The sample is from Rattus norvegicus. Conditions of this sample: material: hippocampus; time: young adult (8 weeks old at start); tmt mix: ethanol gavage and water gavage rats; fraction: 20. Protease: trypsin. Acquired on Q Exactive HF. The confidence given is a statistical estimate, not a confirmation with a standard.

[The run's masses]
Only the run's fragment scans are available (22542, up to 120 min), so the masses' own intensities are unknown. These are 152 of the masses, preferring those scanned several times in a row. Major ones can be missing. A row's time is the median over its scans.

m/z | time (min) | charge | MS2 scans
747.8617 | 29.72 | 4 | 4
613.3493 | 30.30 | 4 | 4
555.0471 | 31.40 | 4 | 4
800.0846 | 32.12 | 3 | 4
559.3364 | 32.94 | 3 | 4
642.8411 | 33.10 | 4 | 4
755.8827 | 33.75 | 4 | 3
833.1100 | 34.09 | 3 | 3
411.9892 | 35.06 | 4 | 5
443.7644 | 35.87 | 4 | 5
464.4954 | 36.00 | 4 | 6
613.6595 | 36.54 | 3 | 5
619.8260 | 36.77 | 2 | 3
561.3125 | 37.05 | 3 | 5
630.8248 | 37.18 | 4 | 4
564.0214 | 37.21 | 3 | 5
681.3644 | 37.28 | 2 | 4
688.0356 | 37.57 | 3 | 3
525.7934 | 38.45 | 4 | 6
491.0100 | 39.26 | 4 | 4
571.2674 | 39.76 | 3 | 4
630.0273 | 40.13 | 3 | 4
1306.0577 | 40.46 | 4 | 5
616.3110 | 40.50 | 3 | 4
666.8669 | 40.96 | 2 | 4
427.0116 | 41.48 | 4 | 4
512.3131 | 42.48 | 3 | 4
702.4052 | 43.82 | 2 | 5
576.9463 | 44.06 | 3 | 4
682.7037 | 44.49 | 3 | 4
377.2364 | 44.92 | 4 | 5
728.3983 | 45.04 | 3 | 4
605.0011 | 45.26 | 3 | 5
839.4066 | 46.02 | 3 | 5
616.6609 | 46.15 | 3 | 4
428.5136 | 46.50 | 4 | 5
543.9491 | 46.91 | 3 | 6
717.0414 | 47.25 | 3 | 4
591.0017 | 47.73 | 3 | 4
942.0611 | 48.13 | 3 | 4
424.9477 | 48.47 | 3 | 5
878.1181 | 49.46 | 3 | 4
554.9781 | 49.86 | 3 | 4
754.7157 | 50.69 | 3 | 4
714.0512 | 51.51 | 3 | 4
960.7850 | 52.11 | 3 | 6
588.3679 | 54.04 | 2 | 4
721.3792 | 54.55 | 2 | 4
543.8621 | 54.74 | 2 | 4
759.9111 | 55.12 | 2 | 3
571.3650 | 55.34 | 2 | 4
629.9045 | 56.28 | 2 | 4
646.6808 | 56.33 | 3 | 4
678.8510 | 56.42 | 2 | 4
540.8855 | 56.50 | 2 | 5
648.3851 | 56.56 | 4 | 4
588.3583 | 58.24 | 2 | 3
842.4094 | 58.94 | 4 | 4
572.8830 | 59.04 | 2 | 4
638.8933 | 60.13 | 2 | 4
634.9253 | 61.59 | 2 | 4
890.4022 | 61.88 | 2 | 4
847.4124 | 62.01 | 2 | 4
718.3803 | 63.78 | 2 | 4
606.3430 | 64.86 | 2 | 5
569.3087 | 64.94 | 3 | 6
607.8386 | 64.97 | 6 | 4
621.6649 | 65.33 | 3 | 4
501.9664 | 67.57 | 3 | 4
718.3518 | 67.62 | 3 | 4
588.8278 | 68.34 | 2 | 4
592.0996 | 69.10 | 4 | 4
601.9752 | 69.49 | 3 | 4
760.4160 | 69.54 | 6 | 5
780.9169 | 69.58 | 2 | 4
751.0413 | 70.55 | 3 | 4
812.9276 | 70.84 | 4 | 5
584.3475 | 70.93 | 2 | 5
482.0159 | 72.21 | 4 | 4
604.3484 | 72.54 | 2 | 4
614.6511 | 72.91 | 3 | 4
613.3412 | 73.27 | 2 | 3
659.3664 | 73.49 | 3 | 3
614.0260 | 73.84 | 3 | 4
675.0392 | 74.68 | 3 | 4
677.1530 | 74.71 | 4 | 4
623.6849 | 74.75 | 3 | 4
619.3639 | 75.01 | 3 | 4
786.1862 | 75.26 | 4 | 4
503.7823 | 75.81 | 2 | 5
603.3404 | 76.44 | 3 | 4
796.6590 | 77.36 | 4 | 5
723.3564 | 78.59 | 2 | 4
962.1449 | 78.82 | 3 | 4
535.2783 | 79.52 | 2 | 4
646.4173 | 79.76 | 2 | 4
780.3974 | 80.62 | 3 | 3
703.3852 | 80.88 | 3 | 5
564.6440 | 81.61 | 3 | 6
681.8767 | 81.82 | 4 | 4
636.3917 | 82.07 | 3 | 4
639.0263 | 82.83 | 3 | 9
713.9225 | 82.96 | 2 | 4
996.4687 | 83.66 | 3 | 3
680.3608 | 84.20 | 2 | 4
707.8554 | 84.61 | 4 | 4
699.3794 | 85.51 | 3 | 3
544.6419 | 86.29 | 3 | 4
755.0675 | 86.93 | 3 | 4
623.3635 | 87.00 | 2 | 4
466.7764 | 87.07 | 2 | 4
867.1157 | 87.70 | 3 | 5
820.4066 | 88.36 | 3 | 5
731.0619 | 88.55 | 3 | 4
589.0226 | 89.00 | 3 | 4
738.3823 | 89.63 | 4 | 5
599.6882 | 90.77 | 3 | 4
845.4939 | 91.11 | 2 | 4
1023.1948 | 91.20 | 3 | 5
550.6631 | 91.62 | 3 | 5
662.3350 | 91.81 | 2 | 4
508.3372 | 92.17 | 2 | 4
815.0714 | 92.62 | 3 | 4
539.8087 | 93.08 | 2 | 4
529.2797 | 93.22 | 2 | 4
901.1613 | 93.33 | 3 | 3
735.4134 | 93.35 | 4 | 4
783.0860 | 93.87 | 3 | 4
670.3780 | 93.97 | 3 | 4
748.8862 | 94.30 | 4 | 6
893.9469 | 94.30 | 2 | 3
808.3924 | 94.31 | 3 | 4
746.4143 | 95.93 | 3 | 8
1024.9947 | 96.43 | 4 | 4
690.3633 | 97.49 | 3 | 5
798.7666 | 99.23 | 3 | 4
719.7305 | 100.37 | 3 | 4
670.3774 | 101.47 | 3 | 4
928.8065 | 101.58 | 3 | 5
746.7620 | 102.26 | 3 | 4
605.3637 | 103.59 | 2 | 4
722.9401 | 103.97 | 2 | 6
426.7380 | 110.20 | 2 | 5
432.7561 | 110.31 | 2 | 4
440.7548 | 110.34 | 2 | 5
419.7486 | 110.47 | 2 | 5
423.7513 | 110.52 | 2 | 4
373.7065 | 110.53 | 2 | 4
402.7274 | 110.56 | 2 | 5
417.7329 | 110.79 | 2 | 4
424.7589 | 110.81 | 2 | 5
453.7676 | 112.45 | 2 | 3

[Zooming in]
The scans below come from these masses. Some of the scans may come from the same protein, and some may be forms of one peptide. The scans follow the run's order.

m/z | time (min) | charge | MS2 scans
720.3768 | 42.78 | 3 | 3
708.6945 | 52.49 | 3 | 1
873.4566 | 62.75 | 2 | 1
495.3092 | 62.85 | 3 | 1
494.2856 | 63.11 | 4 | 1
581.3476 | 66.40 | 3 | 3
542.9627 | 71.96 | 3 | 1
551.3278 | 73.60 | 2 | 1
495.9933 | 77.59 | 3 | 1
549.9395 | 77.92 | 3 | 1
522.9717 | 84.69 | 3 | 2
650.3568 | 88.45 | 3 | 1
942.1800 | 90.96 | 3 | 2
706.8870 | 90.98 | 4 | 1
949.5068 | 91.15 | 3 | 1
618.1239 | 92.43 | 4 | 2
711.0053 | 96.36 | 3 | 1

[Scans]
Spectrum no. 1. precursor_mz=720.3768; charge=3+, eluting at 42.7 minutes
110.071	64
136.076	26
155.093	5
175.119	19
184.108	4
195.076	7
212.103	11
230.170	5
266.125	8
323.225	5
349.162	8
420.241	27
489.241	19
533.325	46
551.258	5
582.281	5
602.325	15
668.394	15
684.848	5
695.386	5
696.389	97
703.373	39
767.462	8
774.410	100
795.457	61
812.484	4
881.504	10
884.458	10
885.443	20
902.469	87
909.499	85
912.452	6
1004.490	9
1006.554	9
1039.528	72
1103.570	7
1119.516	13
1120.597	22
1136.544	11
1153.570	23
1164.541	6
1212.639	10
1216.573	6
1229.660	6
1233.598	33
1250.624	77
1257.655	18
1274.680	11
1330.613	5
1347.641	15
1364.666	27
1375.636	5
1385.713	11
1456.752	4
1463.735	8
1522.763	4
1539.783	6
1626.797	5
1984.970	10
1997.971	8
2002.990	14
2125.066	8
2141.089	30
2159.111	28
Call: (+304.21)-DLYVNPNHQATLGQER [near certain, 99%]
Fragment matches: 110.07 imm(H); 136.08 imm(Y); 175.12 y1; 184.11 internal NP-CO; 212.10 internal NP; 266.13 internal HQ; 349.16 internal PNH; 420.24 b1; 489.24 y4; 533.33 b2; 602.33 y5; 668.39 a3; 684.85 b9-NH3++; 696.39 b3; 703.37 y6; 767.46 a4; 774.41 y7; 795.46 b4; 881.50 a5; 884.46 y8-H2O; 885.44 y8-NH3; 902.47 y8; 909.50 b5; 1006.55 b6; 1039.53 y9; 1103.57 b7-NH3; 1120.60 b7; 1136.54 y10-NH3; 1153.57 y10; 1229.66 a8; 1233.60 y11-NH3; 1250.62 y11; 1257.66 b8; 1347.64 y12-NH3; 1364.67 y12; 1385.71 b9; 1456.75 b10; 1463.74 y13; 1539.78 b11-H2O; 1626.80 y14; 2159.11 prec

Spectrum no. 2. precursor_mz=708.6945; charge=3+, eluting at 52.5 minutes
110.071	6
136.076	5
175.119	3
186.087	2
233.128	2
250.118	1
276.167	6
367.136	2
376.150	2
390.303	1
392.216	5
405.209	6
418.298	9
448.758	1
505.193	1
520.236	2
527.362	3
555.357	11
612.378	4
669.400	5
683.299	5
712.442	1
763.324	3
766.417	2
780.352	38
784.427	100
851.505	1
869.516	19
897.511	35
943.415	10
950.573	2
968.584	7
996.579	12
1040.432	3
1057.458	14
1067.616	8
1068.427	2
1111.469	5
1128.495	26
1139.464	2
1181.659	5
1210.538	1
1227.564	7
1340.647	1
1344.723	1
Call: (+304.21)-LHGGDLVANYPYDETR [near certain, 99%]
Fragment matches: 110.07 imm(H); 136.08 imm(Y); 175.12 y1; 186.09 internal AN; 276.17 y2; 367.14 internal HGGD; 376.15 internal PYD; 390.30 a1; 405.21 y3; 418.30 b1; 505.19 internal PYDE; 520.24 y4; 527.36 a2; 555.36 b2; 612.38 b3; 669.40 b4; 683.30 y5; 763.32 y6-NH3; 766.42 b5-H2O; 780.35 y6; 784.43 b5; 869.52 a6; 897.51 b6; 943.42 y7; 968.58 a7; 996.58 b7; 1040.43 y8-NH3; 1057.46 y8; 1067.62 b8; 1111.47 y9-NH3; 1128.50 y9; 1181.66 b9; 1210.54 y10-NH3; 1227.56 y10; 1340.65 y11; 1344.72 b10

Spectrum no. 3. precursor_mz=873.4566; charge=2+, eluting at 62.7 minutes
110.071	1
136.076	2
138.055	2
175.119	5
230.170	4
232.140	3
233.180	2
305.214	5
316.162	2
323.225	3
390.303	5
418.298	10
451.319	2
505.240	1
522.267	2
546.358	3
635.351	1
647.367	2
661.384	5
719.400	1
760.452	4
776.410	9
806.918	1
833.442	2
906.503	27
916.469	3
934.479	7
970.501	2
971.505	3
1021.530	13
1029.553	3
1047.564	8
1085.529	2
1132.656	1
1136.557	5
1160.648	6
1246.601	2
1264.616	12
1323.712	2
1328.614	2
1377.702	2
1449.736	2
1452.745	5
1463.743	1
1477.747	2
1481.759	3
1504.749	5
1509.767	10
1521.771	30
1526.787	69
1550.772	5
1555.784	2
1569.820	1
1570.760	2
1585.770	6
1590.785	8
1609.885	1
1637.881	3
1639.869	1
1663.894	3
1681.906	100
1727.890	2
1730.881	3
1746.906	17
Call: (+304.21)-IQDDGTLLYTM(+15.99)R [near certain, 99%]
Fragment matches: 136.08 imm(Y); 175.12 y1; 305.21 whole tag; 390.30 a1; 418.30 b1; 522.27 y4-CH4SO; 546.36 b2; 635.35 y5-CH4SO; 661.38 b3; 776.41 b4; 906.50 y8-CH4SO; 916.47 b6-H2O; 934.48 b6; 970.50 y8; 1021.53 y9-CH4SO; 1029.55 b7-H2O; 1047.56 b7; 1085.53 y9; 1132.66 a8; 1136.56 y10-CH4SO; 1160.65 b8; 1264.62 y11-CH4SO; 1323.71 b9; 1328.61 y11

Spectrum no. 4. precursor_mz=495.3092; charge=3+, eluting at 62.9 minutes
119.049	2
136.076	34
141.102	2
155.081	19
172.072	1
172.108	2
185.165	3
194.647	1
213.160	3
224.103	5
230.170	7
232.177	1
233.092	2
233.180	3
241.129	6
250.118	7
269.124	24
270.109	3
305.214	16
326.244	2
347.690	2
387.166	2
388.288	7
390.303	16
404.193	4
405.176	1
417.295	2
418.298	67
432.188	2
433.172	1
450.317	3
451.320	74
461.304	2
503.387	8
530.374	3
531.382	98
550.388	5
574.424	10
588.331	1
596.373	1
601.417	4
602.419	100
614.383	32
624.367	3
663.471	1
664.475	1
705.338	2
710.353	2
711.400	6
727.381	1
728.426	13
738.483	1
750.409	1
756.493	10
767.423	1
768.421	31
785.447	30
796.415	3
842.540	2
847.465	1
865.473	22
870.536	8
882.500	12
Call: (+304.21)-LLAPGNYK(+304.21) [near certain, 99%]
Fragment matches: 136.08 imm(Y); 155.08 internal PG; 172.07 internal GN; 269.12 internal PGN; 305.21 whole tag; 390.30 a1; 418.30 b1; 432.19 internal PGNY; 451.32 y1; 503.39 a2; 531.38 b2; 574.42 a3; 596.37 y2-H2O; 602.42 b3; 614.38 y2; 711.40 y3-NH3; 728.43 y3; 738.48 b5-H2O; 756.49 b5; 768.42 y4-NH3; 785.45 y4; 842.54 a6; 865.47 y5-NH3; 870.54 b6; 882.50 y5

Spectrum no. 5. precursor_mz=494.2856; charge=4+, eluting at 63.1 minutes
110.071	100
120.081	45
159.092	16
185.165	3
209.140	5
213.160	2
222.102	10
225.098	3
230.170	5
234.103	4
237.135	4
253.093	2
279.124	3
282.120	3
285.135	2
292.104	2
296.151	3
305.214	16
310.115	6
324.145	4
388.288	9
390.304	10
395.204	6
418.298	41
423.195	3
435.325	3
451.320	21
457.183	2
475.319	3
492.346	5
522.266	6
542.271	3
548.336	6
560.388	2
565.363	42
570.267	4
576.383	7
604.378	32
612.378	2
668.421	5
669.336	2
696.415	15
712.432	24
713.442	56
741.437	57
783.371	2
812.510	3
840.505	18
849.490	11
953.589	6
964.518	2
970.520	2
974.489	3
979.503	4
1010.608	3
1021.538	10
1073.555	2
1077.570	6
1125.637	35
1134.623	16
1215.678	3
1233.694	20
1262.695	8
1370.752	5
Call: (+304.21)-IWHVIGDHFNK(+304.21) [near certain, 99%]
Fragment matches: 110.07 imm(H); 120.08 imm(F); 159.09 imm(W); 185.17 internal VI-CO; 209.14 internal HV-CO; 213.16 internal VI; 225.10 internal DH-CO; 237.14 internal HV; 253.09 internal DH; 285.14 internal HF; 296.15 internal WH-CO; 305.21 whole tag; 310.12 internal GDH; 324.15 internal WH; 390.30 a1; 418.30 b1; 451.32 y1; 457.18 internal GDHF; 548.34 y2-NH3; 565.36 y2; 576.38 a2; 604.38 b2; 712.43 y3; 713.44 a3; 741.44 b3; 812.51 a4; 840.51 b4; 849.49 y4; 953.59 b5; 964.52 y5; 1010.61 b6; 1021.54 y6; 1125.64 b7; 1134.62 y7; 1215.68 y8-H2O; 1233.69 y8; 1262.70 b8; 1370.75 y9

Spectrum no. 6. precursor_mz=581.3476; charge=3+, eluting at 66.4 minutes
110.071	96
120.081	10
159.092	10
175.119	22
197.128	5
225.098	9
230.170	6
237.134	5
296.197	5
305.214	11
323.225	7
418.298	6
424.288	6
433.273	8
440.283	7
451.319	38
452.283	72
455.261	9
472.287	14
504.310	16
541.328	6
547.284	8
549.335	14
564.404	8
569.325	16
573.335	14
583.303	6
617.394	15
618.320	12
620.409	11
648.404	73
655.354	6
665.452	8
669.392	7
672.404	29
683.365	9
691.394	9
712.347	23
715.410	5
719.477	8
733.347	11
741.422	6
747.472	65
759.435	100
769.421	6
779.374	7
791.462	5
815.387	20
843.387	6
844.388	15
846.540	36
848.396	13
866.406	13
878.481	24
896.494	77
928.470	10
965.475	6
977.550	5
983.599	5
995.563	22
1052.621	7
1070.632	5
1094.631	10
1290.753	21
Call: (+304.21)-FPVVVHSVTPSLR [near certain, 99%]
Fragment matches: 110.07 imm(H); 120.08 imm(F); 175.12 y1; 197.13 internal PV; 225.10 internal HS; 237.13 internal VH; 296.20 internal PVV; 305.21 whole tag; 424.29 a1; 452.28 b1; 455.26 y4-NH3; 472.29 y4; 549.34 b2; 573.34 y5; 620.41 a3; 648.40 b3; 672.40 y6; 719.48 a4; 741.42 y7-H2O; 747.47 b4; 759.44 y7; 846.54 b5; 878.48 y8-H2O; 896.49 y8; 977.55 y9-H2O; 983.60 b6; 995.56 y9; 1052.62 b7-H2O; 1070.63 b7; 1094.63 y10; 1290.75 y12

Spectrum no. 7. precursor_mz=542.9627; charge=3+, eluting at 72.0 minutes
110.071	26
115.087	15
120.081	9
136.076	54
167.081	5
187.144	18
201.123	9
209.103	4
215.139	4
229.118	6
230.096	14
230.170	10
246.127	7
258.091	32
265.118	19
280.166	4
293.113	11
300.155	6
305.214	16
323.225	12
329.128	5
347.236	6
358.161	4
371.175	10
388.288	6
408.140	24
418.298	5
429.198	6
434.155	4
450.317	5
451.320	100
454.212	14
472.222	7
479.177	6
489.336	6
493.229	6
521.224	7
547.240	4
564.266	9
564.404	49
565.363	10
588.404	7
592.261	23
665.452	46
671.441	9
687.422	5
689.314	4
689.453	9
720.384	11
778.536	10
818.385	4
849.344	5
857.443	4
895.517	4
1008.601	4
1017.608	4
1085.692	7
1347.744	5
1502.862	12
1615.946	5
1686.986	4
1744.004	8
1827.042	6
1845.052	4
Call: YEDLAPC(+57.02)ITLK(+304.21) [near certain, 99%]
Fragment matches: 136.08 imm(Y); 187.14 internal IT-CO; 201.12 internal DL-CO; 215.14 internal IT; 229.12 internal DL; 230.10 internal PC(+57.02)-CO; 258.09 internal PC(+57.02); 265.12 a2; 293.11 b2; 300.16 internal DLA; 305.21 whole tag; 329.13 internal APC(+57.02); 358.16 internal EDL; 371.18 internal PC(+57.02)I; 408.14 b3; 429.20 internal EDLA; 451.32 y1; 472.22 internal PC(+57.02)IT; 493.23 a4; 521.22 b4; 564.27 a5; 564.40 y2; 592.26 b5; 665.45 y3; 689.31 b6; 778.54 y4; 849.34 b7; 1017.61 y6-H2O

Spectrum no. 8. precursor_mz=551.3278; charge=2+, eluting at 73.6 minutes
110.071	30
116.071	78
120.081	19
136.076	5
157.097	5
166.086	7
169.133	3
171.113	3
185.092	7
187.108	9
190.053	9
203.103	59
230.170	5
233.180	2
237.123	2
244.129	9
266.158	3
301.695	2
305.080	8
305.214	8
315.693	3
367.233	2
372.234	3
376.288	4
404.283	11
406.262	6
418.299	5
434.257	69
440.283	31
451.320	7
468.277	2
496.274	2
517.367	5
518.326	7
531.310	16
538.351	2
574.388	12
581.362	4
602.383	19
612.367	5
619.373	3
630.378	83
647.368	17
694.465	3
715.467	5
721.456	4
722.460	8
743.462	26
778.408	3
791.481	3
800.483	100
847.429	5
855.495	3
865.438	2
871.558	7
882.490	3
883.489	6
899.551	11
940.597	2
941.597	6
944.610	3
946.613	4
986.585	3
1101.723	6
Call: (+304.21)-EPVLGVSP [near certain, 99%]
Fragment matches: 116.07 y1; 157.10 internal GV; 171.11 internal LG; 185.09 y2-H2O; 187.11 internal VS; 203.10 y2; 244.13 internal GVS; 305.21 whole tag; 367.23 internal PVLG; 406.26 a1; 434.26 b1; 531.31 b2; 602.38 a3; 612.37 b3-H2O; 630.38 b3; 715.47 a4; 743.46 b4; 800.48 b5; 871.56 a6; 899.55 b6; 986.59 b7

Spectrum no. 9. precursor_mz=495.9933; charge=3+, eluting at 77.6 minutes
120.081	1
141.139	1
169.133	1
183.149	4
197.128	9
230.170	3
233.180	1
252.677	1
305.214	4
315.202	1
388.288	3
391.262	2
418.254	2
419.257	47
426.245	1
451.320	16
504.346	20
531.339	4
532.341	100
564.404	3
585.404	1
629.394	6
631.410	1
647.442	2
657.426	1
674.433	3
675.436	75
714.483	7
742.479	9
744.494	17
Call: (+304.21)-RAPLRHK(+304.21) [very likely, 90%]
Fragment matches: 315.20 b3++; 451.32 y1; 504.35 a2; 532.34 b2; 629.39 b3; 714.48 a4; 742.48 b4

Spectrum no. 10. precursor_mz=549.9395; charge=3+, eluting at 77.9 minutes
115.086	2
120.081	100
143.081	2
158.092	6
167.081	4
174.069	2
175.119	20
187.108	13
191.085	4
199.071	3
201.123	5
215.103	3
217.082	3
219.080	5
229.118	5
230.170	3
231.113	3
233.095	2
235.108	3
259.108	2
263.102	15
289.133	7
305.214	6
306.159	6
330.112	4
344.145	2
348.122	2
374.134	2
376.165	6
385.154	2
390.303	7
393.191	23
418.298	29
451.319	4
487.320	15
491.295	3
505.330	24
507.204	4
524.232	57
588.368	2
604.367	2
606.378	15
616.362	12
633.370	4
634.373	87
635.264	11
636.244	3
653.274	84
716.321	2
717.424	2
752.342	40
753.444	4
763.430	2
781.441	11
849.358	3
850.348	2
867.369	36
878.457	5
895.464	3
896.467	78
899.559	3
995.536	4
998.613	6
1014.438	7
Call: (+304.21)-LSEFDVEMSMR [near certain, 99%]
Fragment matches: 120.08 imm(F); 158.09 y1-NH3; 175.12 y1; 187.11 internal DV-CO; 191.09 internal MS-CO; 199.07 internal SE-H2O; 201.12 internal VE-CO; 215.10 internal DV; 217.08 internal SE; 219.08 internal MS; 229.12 internal VE; 235.11 internal FD-CO; 263.10 internal FD; 289.13 y2-NH3; 305.21 whole tag; 306.16 y2; 330.11 internal EMS-H2O; 344.15 internal DVE; 348.12 internal EMS; 376.17 y3-NH3; 390.30 a1; 393.19 y3; 418.30 b1; 487.32 b2-H2O; 505.33 b2; 507.20 y4-NH3; 524.23 y4; 606.38 a3; 616.36 b3-H2O; 634.37 b3; 635.26 y5-H2O; 636.24 y5-NH3; 653.27 y5; 752.34 y6; 753.44 a4; 763.43 b4-H2O; 781.44 b4; 849.36 y7-H2O; 850.35 y7-NH3; 867.37 y7; 878.46 b5-H2O; 896.47 b5; 995.54 b6; 1014.44 y8

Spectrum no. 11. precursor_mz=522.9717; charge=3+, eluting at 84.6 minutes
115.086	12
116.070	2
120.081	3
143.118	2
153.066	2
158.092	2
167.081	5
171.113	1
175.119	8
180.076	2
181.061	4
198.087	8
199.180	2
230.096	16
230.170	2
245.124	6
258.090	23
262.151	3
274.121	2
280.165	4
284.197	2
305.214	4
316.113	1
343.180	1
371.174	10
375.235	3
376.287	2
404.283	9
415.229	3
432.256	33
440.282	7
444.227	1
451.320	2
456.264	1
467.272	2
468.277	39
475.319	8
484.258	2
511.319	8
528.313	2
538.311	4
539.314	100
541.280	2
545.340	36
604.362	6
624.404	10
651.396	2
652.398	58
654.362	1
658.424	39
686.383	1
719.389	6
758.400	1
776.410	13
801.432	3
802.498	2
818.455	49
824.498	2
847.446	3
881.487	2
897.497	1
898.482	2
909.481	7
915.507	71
Call: (+304.21)-YAIPC(+57.02)LIGISR [near certain, 99%]
Fragment matches: 143.12 internal IG-CO; 158.09 y1-NH3; 171.11 internal IG; 175.12 y1; 230.10 internal PC(+57.02)-CO; 245.12 y2-NH3; 258.09 internal PC(+57.02); 262.15 y2; 274.12 internal C(+57.02)L; 284.20 internal LIG; 305.21 whole tag; 371.17 internal IPC(+57.02); 375.24 y3; 415.23 y4-NH3; 432.26 y4; 440.28 a1; 444.23 internal C(+57.02)LIG; 468.28 b1; 484.26 internal IPC(+57.02)L; 511.32 a2; 528.31 y5-NH3; 539.31 b2; 541.28 internal PC(+57.02)LIG; 545.34 y5; 624.40 a3; 652.40 b3; 654.36 internal PC(+57.02)LIGI; 658.42 y6; 801.43 y7-NH3; 818.46 y7; 881.49 a5; 897.50 y8-H2O; 898.48 y8-NH3; 909.48 b5; 915.51 y8

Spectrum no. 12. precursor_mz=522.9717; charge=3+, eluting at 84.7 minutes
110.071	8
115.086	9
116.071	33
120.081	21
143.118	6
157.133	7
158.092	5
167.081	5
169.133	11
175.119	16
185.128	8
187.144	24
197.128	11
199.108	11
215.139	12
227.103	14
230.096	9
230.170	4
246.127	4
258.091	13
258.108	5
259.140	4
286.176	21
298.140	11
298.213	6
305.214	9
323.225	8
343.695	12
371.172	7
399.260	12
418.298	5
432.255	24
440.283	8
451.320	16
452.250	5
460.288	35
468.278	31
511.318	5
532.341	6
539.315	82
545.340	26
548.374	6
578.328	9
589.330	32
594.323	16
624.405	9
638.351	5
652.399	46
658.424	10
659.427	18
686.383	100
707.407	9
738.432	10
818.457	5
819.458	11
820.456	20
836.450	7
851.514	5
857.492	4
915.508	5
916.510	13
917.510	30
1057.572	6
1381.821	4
The same precursor as scan 11 and at about the same time. Shared peaks include that scan's b2, b3, y1, y4, y5, y6, y7 and y8.
Call: (+304.21)-YAIPC(+57.02)LIGISR [near certain, 99%]
Fragment matches: 158.09 y1-NH3; 175.12 y1; 305.21 whole tag; 371.17 internal IPC(+57.02); 432.26 y4; 440.28 a1; 468.28 b1; 511.32 a2; 539.32 b2; 545.34 y5; 624.41 a3; 652.40 b3; 658.42 y6; 818.46 y7; 915.51 y8

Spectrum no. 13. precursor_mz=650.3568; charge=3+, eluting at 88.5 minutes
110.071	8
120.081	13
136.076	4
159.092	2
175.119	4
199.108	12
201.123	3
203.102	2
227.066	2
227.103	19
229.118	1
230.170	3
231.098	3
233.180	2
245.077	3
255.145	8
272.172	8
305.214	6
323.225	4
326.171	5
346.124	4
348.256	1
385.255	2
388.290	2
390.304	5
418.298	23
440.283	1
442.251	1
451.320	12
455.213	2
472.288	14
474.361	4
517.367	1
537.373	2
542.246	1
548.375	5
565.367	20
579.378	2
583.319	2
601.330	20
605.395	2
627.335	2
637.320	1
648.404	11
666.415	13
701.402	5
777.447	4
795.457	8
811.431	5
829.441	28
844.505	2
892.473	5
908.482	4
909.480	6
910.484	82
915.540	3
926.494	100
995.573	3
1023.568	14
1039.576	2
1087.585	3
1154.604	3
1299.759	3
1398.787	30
Call: (+304.21)-IFTEDLPEVESLPR [near certain, 99%]
Fragment matches: 120.08 imm(F); 175.12 y1; 199.11 internal PE-CO; 201.12 internal SL; 203.10 internal TE-CO; 227.07 internal ED-H2O; 227.10 internal PE; 229.12 internal DL; 231.10 internal TE; 245.08 internal ED; 255.15 y2-NH3; 272.17 y2; 305.21 whole tag; 326.17 internal DLP; 346.12 internal TED; 385.26 y3; 390.30 a1; 418.30 b1; 455.21 internal EDLP; 472.29 y4; 537.37 a2; 542.25 internal PEVES; 565.37 b2; 583.32 y5-H2O; 601.33 y5; 648.40 b3-H2O; 666.42 b3; 777.45 b4-H2O; 795.46 b4; 811.43 y7-H2O; 829.44 y7; 892.47 b5-H2O; 908.48 y8-H2O; 910.48 b5; 926.49 y8; 995.57 a6; 1023.57 b6; 1039.58 y9; 1154.60 y10

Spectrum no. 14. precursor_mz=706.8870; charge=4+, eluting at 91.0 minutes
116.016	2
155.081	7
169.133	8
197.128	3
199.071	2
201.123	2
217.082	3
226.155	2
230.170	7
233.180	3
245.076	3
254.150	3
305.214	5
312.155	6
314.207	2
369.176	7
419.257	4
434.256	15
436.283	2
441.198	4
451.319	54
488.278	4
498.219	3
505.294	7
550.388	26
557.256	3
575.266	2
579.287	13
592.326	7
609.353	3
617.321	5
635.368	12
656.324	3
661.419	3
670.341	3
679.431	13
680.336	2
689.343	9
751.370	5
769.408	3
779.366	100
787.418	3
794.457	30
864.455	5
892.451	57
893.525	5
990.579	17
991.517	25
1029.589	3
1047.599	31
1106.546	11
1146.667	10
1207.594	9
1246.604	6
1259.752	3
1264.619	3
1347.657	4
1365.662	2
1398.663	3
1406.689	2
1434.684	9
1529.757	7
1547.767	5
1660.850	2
Call: (+304.21)-GGC(+57.02)EAIVDTGTSLLVGPVDEVK(+304.21) [near certain, 99%]
Fragment matches: 155.08 internal GP; 169.13 internal PV-CO; 197.13 internal PV; 199.07 internal DT-H2O; 201.12 internal SL; 217.08 internal DT; 245.08 internal DE; 254.15 internal VGP; 305.21 whole tag; 312.16 internal PVD; 314.21 internal SLL; 369.18 internal GPVD; 419.26 b2; 441.20 internal PVDE; 451.32 y1; 550.39 y2; 579.29 b3; 661.42 y3-H2O; 679.43 y3; 751.37 a5; 779.37 b5; 794.46 y4; 864.46 a6; 892.45 b6; 893.53 y5; 990.58 y6; 991.52 b7; 1029.59 y7-H2O; 1047.60 y7; 1106.55 b8; 1146.67 y8; 1207.59 b9; 1246.60 b10-H2O; 1259.75 y9; 1264.62 b10; 1347.66 b11-H2O; 1365.66 b11; 1434.68 b12-H2O; 1547.77 b13-H2O; 1660.85 b14-H2O

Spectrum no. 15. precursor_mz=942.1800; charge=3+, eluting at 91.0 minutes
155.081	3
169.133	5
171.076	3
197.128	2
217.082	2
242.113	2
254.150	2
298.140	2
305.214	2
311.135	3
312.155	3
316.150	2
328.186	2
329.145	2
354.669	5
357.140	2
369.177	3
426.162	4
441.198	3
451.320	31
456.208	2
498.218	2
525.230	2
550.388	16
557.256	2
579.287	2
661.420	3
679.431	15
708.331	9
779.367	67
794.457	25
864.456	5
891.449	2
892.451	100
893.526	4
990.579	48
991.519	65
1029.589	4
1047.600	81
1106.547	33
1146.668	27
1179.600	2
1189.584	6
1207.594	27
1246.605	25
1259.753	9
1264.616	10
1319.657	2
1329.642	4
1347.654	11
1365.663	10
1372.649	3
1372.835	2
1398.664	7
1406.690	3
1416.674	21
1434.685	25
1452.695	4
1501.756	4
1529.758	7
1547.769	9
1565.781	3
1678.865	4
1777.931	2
Same neutral mass as scan 14, at another charge and at about the same time. The peaks in common include that scan's y2, y3, y4, y5, y6, y7, y8 and y9.
Call: (+304.21)-GGC(+57.02)EAIVDTGTSLLVGPVDEVK(+304.21) [near certain, 99%]
Fragment matches: 155.08 internal GP; 169.13 internal PV-CO; 197.13 internal PV; 217.08 internal DT; 254.15 internal VGP; 298.14 internal VDT-H2O; 305.21 whole tag; 312.16 internal PVD; 316.15 internal VDT; 328.19 internal IVD; 369.18 internal GPVD; 441.20 internal PVDE; 451.32 y1; 550.39 y2; 579.29 b3; 661.42 y3-H2O; 679.43 y3; 708.33 b4; 779.37 b5; 794.46 y4; 864.46 a6; 892.45 b6; 893.53 y5; 990.58 y6; 991.52 b7; 1029.59 y7-H2O; 1047.60 y7; 1106.55 b8; 1146.67 y8; 1179.60 a9; 1189.58 b9-H2O; 1207.59 b9; 1246.61 b10-H2O; 1259.75 y9; 1264.62 b10; 1347.65 b11-H2O; 1365.66 b11; 1372.84 y10; 1434.69 b12-H2O; 1452.70 b12; 1547.77 b13-H2O; 1565.78 b13; 1678.87 b14; 1777.93 b15

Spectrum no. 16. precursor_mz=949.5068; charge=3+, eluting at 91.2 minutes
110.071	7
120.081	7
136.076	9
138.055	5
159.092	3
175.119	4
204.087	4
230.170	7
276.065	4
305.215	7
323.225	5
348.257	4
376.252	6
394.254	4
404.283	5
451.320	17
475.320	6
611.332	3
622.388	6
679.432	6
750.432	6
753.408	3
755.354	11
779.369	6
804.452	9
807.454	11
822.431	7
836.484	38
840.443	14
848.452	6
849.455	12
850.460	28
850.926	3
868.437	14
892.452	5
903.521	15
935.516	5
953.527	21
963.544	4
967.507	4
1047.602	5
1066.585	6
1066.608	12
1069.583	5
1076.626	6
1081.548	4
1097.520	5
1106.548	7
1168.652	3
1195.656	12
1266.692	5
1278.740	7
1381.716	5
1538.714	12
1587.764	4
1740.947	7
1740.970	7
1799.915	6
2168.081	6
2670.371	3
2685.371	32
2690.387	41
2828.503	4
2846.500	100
Call: not identified

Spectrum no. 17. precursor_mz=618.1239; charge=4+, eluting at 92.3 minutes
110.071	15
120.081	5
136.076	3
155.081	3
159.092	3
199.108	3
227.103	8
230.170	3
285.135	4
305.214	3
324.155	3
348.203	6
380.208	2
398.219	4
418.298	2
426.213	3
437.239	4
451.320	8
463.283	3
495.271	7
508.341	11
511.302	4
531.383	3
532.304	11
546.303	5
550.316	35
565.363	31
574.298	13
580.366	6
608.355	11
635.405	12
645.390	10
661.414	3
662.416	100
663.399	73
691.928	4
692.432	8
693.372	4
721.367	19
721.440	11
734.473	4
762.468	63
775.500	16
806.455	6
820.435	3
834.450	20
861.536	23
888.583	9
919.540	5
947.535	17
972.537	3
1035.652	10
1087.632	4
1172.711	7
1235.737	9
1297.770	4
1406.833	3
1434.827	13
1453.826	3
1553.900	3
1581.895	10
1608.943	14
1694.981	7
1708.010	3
Call: (+304.21)-GTSIVVPEPLHFLLPGGK(+304.21) [near certain, 99%]
Fragment matches: 110.07 imm(H); 120.08 imm(F); 155.08 internal PG; 199.11 internal PE-CO; 227.10 internal PE; 285.14 internal HF; 305.21 whole tag; 324.16 internal PEP; 348.20 internal PLH; 398.22 internal LHF; 437.24 internal PEPL; 451.32 y1; 463.28 b2; 495.27 internal PLHF; 508.34 y2; 511.30 internal LHFL; 532.30 b3-H2O; 550.32 b3; 565.36 y3; 574.30 internal PEPLH; 608.36 internal PLHFL; 635.41 a4; 645.39 b4-H2O; 662.42 y4; 663.40 b4; 691.93 y10++; 721.37 internal PEPLHF; 721.44 internal PLHFLL; 734.47 a5; 762.47 b5; 775.50 y5; 861.54 b6; 888.58 y6; 1035.65 y7; 1087.63 b8; 1172.71 y8; 1297.77 b10; 1406.83 a11; 1434.83 b11; 1553.90 a12; 1581.90 b12; 1608.94 y12; 1694.98 b13; 1708.01 y13

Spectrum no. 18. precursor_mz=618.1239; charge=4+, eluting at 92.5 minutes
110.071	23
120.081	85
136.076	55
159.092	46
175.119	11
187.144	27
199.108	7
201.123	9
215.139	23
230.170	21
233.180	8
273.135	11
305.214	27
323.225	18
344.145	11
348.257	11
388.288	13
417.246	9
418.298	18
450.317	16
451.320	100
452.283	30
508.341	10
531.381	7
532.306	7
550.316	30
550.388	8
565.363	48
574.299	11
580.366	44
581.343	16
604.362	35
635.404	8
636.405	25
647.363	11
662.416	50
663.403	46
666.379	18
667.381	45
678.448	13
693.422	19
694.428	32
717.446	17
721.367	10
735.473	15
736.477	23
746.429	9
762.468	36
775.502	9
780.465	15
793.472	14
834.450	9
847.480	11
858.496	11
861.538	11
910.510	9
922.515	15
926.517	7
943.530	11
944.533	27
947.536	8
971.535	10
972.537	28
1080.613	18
The same precursor as scan 17 and at about the same time. The peaks in common include scan 17's b4, b5, b6, y1, y2, y3, y4 and y5.
Call: (+304.21)-GTSIVVPEPLHFLLPGGK(+304.21) [near certain, 99%]
Fragment matches: 110.07 imm(H); 120.08 imm(F); 305.21 whole tag; 451.32 y1; 508.34 y2; 532.31 b3-H2O; 550.32 b3; 565.36 y3; 574.30 internal PEPLH; 635.40 a4; 662.42 y4; 663.40 b4; 721.37 internal PEPLHF; 762.47 b5; 775.50 y5; 861.54 b6

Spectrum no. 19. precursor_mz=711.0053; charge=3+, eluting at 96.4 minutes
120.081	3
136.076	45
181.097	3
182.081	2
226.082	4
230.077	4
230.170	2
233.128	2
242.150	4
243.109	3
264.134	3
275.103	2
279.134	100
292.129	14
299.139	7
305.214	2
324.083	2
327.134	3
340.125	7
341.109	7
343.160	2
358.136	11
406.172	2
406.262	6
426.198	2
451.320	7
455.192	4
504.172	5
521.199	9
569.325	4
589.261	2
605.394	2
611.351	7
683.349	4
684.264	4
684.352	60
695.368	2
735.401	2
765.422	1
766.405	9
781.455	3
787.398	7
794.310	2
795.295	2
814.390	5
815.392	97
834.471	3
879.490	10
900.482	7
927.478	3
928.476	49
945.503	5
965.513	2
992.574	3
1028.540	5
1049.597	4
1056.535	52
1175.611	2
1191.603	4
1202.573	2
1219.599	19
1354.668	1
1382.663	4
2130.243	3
Call: (+304.21)-TYDMIQYYQNDIPY [near certain, 99%]
Fragment matches: 136.08 imm(Y); 182.08 y1; 230.08 internal ND; 242.15 internal IQ; 243.11 internal QN; 264.13 internal QY-CO; 279.13 y2; 292.13 internal QY; 299.14 internal YY-CO; 305.21 whole tag; 327.13 internal YY; 343.16 internal NDI; 358.14 internal QND; 406.17 internal YQN; 406.26 b1; 455.19 internal QYY; 521.20 internal YQND; 569.33 b2; 684.35 b3; 787.40 a4; 815.39 b4; 900.48 a5; 928.48 b5; 1028.54 a6; 1056.54 b6; 1191.60 a7; 1202.57 b7-NH3; 1219.60 b7; 1354.67 a8; 1382.66 b8

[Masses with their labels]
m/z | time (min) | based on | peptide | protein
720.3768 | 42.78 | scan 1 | (+304.21)-DLYVNPNHQATLGQER | Arfgef2
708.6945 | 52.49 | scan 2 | (+304.21)-LHGGDLVANYPYDETR | Cpe
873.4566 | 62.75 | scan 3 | (+304.21)-IQDDGTLLYTM(+15.99)R | Gabra2
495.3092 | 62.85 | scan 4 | (+304.21)-LLAPGNYK(+304.21) | a variant or close relative of Cpe
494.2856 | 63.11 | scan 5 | (+304.21)-IWHVIGDHFNK(+304.21) | Arfgef2
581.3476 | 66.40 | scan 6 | (+304.21)-FPVVVHSVTPSLR | Pi4ka
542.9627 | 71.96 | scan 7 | YEDLAPC(+57.02)ITLK(+304.21) | Tpp2
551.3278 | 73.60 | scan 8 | (+304.21)-EPVLGVSP | Gabra2
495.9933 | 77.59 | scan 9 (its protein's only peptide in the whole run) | (+304.21)-RAPLRHK(+304.21) | Ankrd10 (rests on one peptide)
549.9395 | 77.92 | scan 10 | (+304.21)-LSEFDVEMSMR | Thop1
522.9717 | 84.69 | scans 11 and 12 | (+304.21)-YAIPC(+57.02)LIGISR | Pi4ka
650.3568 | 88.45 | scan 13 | (+304.21)-IFTEDLPEVESLPR | Vps39
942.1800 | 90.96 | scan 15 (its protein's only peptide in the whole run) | (+304.21)-GGC(+57.02)EAIVDTGTSLLVGPVDEVK(+304.21) | Ctsd (rests on one peptide)
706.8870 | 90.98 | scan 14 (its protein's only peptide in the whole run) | (+304.21)-GGC(+57.02)EAIVDTGTSLLVGPVDEVK(+304.21) | Ctsd (rests on one peptide)
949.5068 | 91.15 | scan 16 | not assigned | -
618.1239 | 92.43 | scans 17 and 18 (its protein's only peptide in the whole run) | (+304.21)-GTSIVVPEPLHFLLPGGK(+304.21) | Ufsp2 (rests on one peptide)
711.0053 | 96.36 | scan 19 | (+304.21)-TYDMIQYYQNDIPY | Pi4ka

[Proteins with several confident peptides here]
- Scans 1 and 5: 2 peptides of Brefeldin A-inhibited guanine nucleotide-exchange protein 2 (Arfgef2, Q7TSU1). These scans cover residues 587-602 and 1141-1151 of its 1791 residues.
- Scans 2 and 4: 2 peptides of Carboxypeptidase E (Cpe, P15087) or of its close relatives.
- Scans 3 and 8: 2 peptides of Gamma-aminobutyric acid receptor subunit alpha-2 (Gabra2, P23576). These scans cover residues 148-159 and 444-451 of its 451 residues.
- Scans 6, 11, 12 and 19: 3 peptides of Phosphatidylinositol 4-kinase alpha (Pi4ka, O08662). These scans cover residues 176-186, 490-502 and 2083-2096 of its 2096 residues.